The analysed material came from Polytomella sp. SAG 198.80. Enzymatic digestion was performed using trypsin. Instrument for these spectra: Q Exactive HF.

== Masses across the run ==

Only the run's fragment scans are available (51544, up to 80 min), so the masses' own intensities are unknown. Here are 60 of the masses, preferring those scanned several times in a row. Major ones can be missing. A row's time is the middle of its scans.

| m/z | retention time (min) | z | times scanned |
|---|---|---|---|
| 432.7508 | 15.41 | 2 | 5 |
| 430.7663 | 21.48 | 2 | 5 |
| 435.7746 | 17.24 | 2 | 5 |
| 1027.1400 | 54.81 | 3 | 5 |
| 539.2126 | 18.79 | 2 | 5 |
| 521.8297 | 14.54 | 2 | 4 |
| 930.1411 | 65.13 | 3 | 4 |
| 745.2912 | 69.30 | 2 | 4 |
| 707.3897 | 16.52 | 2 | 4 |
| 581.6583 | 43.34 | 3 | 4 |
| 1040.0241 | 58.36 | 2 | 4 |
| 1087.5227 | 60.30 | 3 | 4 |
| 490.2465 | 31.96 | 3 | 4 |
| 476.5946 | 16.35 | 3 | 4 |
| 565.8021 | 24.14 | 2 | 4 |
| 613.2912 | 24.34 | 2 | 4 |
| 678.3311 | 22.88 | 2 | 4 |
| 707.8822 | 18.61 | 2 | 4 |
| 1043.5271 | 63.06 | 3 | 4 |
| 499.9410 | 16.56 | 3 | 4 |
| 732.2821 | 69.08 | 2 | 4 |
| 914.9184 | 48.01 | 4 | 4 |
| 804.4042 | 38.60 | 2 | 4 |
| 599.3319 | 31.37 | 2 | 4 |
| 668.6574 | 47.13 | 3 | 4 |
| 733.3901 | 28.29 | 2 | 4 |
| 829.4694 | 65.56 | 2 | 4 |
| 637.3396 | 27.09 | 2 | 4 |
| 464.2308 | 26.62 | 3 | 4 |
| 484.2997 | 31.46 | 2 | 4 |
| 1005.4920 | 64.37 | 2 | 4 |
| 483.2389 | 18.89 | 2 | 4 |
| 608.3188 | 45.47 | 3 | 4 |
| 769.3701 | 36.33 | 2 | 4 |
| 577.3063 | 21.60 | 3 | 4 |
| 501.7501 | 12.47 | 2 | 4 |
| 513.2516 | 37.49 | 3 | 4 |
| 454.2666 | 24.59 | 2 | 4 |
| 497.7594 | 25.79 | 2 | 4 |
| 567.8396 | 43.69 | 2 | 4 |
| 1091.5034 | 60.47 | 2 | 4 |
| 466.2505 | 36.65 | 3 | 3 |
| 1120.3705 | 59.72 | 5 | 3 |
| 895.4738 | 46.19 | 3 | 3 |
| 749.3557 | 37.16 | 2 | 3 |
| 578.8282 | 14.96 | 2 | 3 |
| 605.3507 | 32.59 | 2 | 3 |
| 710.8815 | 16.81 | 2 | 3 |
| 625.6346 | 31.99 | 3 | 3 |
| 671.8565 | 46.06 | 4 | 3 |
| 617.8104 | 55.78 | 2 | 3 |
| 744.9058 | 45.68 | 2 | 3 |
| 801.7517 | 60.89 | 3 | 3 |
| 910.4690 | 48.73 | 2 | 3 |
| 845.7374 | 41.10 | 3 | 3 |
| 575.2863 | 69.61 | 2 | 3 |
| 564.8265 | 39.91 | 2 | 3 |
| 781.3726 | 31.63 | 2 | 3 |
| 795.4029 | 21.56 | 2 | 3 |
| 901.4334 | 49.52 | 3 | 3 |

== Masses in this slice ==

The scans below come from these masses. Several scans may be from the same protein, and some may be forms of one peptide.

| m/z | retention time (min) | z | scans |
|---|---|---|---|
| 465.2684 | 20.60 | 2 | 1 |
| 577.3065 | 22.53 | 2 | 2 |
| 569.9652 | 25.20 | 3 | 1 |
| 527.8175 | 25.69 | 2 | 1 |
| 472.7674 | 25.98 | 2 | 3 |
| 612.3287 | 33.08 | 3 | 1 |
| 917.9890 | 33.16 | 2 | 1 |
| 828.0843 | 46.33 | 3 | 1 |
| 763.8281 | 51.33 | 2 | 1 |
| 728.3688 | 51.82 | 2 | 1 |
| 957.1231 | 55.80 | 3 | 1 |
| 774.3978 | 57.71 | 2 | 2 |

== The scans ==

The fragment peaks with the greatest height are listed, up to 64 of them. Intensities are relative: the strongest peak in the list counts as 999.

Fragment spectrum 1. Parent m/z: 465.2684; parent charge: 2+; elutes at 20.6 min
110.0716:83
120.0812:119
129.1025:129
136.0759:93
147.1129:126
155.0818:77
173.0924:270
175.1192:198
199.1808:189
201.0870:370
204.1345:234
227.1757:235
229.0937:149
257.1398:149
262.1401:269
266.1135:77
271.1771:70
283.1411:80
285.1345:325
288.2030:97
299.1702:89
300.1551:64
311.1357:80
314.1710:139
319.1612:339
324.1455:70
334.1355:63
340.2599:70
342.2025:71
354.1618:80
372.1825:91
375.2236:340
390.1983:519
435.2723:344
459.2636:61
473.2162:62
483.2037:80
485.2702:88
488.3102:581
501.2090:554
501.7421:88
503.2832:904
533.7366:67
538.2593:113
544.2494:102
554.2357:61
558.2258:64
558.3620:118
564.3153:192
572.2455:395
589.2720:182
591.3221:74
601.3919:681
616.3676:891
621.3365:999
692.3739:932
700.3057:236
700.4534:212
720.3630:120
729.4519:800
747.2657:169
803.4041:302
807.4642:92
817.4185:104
Fragment matches:
mz,ion
147.1129,y1 +K
204.1345,y2 +G
319.1612,y3 +D
390.1983,y4 +A
503.2832,y5 +L
616.3676,y6 +L
729.4519,y7 +L
201.0870,b2 +AE
314.1710,b3 +L
129.1025,y1-18
485.2702,y5-18
173.0924,a2
300.1551,LAD internal
340.2599,LLL internal
Peptide: AELLLADGK 0.99

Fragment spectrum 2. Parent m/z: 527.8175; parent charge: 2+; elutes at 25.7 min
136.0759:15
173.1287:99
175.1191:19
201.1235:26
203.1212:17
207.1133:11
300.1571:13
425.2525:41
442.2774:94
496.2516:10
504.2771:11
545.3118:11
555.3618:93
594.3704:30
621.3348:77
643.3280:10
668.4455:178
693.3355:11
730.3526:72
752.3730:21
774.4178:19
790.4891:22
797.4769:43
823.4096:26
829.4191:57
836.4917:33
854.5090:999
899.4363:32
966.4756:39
Fragment matches:
mz,ion
175.1191,y1 +R
442.2774,y4 +PAV
555.3618,y5 +L
668.4455,y6 +I
854.5090,y8 +GE
201.1235,b2 +TV
425.2525,y4-17
836.4917,y8-18
173.1287,a2
300.1571,GEI internal
Peptide: TVGEILPAVR 0.99

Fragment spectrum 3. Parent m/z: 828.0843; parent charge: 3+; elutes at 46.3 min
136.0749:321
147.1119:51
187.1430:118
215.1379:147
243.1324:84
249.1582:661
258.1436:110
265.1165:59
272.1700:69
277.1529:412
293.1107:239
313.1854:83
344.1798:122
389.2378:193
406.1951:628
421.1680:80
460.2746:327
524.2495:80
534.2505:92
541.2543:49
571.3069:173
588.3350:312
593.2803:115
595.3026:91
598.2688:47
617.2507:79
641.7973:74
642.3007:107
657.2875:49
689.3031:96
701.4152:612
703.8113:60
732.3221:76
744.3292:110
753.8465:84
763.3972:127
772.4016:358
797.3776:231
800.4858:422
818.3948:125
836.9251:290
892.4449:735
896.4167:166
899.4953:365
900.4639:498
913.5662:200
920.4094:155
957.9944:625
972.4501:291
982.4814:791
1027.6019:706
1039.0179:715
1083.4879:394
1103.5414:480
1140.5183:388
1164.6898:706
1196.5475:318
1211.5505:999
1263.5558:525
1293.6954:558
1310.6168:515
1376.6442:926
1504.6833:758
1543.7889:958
Fragment matches:
mz,ion
147.1119,y1 +K
389.2378,y3 +LE
460.2746,y4 +A
588.3350,y5 +Q
701.4152,y6 +I
800.4858,y7 +V
913.5662,y8 +L
1027.6019,y9 +N
1164.6898,y10 +H
1293.6954,y11 +E
1543.7889,y13 +SY
772.4016,y13^2
836.9251,y14^2 +E
982.4814,y16^2 +YQ
1039.0179,y17^2 +L
1103.5414,y18^2 +E
277.1529,b2 +IY
406.1951,b3 +E
258.1436,y2-18
571.3069,y5-17
763.3972,y13-18^2
892.4449,y15-17^2
249.1582,a2
215.1379,EL-28 internal
243.1324,EL internal
265.1165,YE-28 internal
293.1107,YE internal
313.1854,IQA internal
421.1680,YQE internal
534.2505,ELYQ internal
136.0749,immonium Y
Peptide: IYELYQESYEHNLVIQALEK 0.99

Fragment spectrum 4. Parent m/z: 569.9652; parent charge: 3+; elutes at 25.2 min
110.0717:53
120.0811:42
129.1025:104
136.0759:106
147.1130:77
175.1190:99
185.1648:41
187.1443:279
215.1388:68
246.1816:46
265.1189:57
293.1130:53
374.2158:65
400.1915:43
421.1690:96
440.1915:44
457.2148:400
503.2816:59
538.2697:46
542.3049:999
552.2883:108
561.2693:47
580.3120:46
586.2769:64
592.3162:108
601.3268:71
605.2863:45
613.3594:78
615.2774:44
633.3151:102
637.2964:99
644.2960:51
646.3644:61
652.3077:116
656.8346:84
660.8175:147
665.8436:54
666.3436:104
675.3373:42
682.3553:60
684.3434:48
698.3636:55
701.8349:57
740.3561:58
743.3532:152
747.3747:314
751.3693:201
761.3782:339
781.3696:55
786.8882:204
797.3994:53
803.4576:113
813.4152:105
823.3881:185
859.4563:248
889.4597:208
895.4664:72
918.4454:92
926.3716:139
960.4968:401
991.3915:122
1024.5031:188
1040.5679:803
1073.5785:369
Fragment matches:
mz,ion
147.1130,y1 +K
246.1816,y2 +V
633.3151,y5 +EEE
761.3782,y6 +Q
889.4597,y7 +K
960.4968,y8 +A
1073.5785,y9 +L
601.3268,y10^2 +Q
665.8436,y11^2 +E
747.3747,y12^2 +Y
215.1388,b2 +TL
129.1025,y1-18
743.3532,y6-18
592.3162,y10-18^2
656.8346,y11-18^2
187.1443,a2
421.1690,YEQ internal
136.0759,immonium Y
Peptide: TLYEQLAKQEEEVK 0.99

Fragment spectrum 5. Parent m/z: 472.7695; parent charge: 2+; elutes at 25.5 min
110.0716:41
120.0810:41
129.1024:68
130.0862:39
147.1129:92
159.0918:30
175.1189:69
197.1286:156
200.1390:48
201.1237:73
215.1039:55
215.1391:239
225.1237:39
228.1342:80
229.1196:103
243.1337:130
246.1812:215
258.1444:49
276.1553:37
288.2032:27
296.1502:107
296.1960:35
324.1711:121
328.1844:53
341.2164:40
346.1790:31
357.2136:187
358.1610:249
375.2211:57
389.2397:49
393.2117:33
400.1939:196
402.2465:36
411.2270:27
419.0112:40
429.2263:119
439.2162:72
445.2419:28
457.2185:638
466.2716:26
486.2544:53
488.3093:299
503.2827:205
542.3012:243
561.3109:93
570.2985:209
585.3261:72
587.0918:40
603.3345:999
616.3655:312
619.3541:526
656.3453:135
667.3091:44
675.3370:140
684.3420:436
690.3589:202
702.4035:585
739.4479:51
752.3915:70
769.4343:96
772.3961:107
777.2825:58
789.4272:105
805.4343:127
Fragment matches:
mz,ion
147.1129,y1 +K
246.1812,y2 +V
375.2211,y3 +E
488.3093,y4 +L
603.3345,y5 +D
702.4035,y6 +V
243.1337,b2 +EL
129.1024,y1-18
130.0862,y1-17
357.2136,y3-18
585.3261,y5-18
225.1237,b2-18
439.2162,b4-18
215.1391,a2
328.1844,LVD internal
358.1610,DLE internal
Peptide: ELVDLEVK 0.98
Probable co-eluting peptide: VPFTISPGSEQVR [z=3] - y1 175.1189, b2 197.1286, y3 402.2465, b4 445.2419, y6 675.3370, y7 772.3961

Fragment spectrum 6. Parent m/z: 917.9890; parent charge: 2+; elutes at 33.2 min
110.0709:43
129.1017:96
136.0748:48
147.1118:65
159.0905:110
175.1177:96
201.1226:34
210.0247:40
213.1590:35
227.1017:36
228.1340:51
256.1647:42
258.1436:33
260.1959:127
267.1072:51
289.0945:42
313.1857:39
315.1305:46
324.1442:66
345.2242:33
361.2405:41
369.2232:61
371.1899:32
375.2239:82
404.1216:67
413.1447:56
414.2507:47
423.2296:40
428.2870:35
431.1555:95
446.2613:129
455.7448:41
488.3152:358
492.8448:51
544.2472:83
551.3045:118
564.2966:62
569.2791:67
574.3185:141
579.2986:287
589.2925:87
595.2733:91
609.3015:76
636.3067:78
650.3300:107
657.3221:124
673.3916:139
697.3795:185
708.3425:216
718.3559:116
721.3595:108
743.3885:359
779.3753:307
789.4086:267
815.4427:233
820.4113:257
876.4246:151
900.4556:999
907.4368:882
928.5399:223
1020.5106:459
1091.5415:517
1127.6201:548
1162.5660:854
Fragment matches:
mz,ion
147.1118,y1 +K
260.1959,y2 +L
375.2239,y3 +D
446.2613,y4 +A
574.3185,y5 +Q
673.3916,y6 +V
815.4427,y8 +AA
928.5399,y9 +I
1127.6201,y11 +AQ
697.3795,y13^2 +HE
256.1647,b3 +LAA
579.2986,b5 +WH
708.3425,b6 +E
779.3753,b7 +A
907.4368,b8 +Q
1020.5106,b9 +I
1091.5415,b10 +A
129.1017,y1-18
551.3045,a5
228.1340,VQ internal
267.1072,HE internal
313.1857,AQI internal
315.1305,QAD internal
324.1442,WH internal
110.0709,immonium H
159.0905,immonium W
Peptide: LAAWHEAQIAAVQADLK 0.99

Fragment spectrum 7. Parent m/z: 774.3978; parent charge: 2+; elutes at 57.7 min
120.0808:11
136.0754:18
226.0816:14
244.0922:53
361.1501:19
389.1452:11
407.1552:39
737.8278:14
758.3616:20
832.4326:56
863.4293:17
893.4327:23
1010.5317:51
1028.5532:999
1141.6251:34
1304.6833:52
Fragment matches:
mz,ion
832.4326,y6
1028.5532,y8 +PV
244.0922,b2 +EN
407.1552,b3 +Y
226.0816,b2-18
389.1452,b3-18
120.0808,immonium F
136.0754,immonium Y
Peptide: ENYIPVSLFYFR 0.90

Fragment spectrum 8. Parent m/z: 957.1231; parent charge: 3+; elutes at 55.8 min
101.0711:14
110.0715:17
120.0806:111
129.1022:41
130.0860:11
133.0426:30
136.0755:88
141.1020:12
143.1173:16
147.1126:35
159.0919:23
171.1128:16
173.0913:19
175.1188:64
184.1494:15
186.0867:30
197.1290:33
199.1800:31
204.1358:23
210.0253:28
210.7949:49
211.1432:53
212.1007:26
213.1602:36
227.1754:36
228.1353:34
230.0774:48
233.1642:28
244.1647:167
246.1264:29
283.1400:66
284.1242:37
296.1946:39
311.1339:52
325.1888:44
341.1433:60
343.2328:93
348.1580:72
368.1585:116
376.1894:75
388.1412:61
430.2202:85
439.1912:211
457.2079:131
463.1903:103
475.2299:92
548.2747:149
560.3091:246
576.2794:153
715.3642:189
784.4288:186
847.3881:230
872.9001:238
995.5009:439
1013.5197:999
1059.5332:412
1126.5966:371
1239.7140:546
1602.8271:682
Fragment matches: no ion series assigned
Peptide: not identified

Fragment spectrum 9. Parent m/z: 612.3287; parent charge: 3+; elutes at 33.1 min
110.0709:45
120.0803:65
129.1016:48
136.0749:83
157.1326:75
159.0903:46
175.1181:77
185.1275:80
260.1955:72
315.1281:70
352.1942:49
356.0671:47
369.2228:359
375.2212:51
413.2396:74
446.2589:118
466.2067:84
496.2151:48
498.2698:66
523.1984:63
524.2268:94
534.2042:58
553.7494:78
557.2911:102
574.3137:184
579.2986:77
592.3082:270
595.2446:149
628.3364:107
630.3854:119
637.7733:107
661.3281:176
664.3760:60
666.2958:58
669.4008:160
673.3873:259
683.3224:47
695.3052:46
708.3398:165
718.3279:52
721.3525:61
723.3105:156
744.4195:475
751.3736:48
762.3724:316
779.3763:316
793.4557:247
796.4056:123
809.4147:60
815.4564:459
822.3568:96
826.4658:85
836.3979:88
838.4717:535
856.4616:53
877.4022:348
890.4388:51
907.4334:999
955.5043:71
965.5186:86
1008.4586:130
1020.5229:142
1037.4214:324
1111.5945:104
Same neutral mass as scan 6, at another charge and at about the same time. Recurring here: that scan's b8, b9, y2, y3, y4, y5, y6 and y8.
Fragment matches:
mz,ion
260.1955,y2 +LK
375.2212,y3 +D
446.2589,y4 +A
574.3137,y5 +Q
673.3873,y6 +V
744.4195,y7 +A
815.4564,y8 +A
185.1275,b2 +LA
579.2986,b5 +AWH
708.3398,b6 +E
779.3763,b7 +A
907.4334,b8 +Q
1020.5229,b9 +I
129.1016,y1-18
557.2911,y5-17
157.1326,a2
315.1281,QAD internal
110.0709,immonium H
159.0903,immonium W
Peptide: LAAWHEAQIAAVQADLK 0.99

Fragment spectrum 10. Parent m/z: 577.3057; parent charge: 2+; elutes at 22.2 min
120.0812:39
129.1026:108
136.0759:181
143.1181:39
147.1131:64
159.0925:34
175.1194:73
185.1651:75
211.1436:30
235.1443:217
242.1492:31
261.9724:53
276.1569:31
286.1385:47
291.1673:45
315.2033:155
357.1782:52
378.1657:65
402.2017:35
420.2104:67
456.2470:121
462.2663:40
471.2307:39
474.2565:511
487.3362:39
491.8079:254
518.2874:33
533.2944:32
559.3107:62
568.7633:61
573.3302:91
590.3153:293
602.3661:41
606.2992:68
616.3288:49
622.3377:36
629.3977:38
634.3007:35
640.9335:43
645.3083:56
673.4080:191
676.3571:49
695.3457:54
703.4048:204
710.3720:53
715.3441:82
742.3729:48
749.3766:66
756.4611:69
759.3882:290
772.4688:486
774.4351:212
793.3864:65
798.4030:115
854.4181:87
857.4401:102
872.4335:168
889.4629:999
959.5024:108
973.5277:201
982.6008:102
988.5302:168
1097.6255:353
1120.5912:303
Fragment matches:
mz,ion
147.1131,y1 +K
291.1673,y3 +GS
420.2104,y4 +E
533.2944,y5 +L
590.3153,y6 +G
703.4048,y7 +L
774.4351,y8 +A
889.4629,y9 +D
988.5302,y10 +V
378.1657,b3 +YVD
129.1026,y1-18
402.2017,y4-18
872.4335,y9-17
235.1443,a2
242.1492,ALG internal
286.1385,VDA internal
357.1782,DALG internal
136.0759,immonium Y
Peptide: YVDALGLEGSK via the M+2 peak 0.99

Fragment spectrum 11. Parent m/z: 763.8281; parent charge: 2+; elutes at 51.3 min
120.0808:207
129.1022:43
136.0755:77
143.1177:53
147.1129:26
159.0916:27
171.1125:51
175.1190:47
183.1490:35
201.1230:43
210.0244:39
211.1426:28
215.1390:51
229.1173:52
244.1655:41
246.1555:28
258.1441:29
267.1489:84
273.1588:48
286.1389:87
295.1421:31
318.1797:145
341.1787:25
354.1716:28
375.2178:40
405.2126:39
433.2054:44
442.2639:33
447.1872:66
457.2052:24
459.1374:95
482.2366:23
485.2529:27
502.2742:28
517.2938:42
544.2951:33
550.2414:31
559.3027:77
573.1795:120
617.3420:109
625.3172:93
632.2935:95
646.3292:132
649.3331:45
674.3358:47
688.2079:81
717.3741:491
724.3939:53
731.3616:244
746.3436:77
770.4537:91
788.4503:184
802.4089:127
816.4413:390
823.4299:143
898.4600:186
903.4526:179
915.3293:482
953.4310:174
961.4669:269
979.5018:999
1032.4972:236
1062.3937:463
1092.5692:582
Fragment matches: no ion series assigned
Peptide: none found

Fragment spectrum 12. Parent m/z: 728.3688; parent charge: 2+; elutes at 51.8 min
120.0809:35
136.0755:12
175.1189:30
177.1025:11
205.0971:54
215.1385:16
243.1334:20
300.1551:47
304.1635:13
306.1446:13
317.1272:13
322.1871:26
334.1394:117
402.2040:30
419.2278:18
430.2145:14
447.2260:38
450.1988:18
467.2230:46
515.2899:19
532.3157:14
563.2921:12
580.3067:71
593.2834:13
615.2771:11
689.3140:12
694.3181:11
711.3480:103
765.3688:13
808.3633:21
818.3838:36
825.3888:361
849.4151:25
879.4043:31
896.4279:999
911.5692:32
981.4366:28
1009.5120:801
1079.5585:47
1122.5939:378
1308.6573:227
Fragment matches: no ion series assigned
Peptide: unidentified

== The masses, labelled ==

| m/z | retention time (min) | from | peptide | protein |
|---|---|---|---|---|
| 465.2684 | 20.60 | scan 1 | AELLLADGK | MICOS complex subunit MIC60 (A0A6U0VF67) |
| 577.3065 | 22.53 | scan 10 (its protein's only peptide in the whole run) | YVDALGLEGSK via the M+2 peak | Aldehyde dehydrogenase domain-containing protein (A0A7S0VM25) (rests on one peptide) |
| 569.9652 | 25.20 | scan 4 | TLYEQLAKQEEEVK | Prefoldin subunit 2 (A0A7S0VD46) |
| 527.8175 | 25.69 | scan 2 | TVGEILPAVR | Prefoldin subunit 2 (A0A7S0VD46) |
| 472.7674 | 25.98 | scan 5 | ELVDLEVK | MICOS complex subunit MIC60 (A0A6U0VF67) |
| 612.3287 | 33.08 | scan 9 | LAAWHEAQIAAVQADLK | MICOS complex subunit MIC60 (A0A6U0VF67) |
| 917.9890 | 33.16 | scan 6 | LAAWHEAQIAAVQADLK | MICOS complex subunit MIC60 (A0A6U0VF67) |
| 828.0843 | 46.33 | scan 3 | IYELYQESYEHNLVIQALEK | Prefoldin subunit 2 (A0A7S0VD46) |
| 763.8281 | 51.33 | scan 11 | unknown | - |
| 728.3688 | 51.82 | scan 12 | unknown | - |
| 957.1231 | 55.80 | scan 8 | unknown | - |
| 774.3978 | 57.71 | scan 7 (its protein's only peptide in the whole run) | ENYIPVSLFYFR | Glutathione synthase substrate-binding domain-containing protein (A0A7S0VK05) (rests on one peptide) |

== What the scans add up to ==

- Scans 1, 5, 6 and 9: 3 peptides of MICOS complex subunit MIC60 (PPAR00522_LOCUS10287, A0A6U0VF67, Polytomella parva). These scans cover residues 126-142, 175-182 and 357-365 of its 420 residues.
- Scans 2, 3 and 4: 3 peptides of Prefoldin subunit 2 (PPAR00522_LOCUS16752, A0A7S0VD46, Polytomella parva). These scans cover residues 33-52, 71-80 and 92-105 of its 140 residues.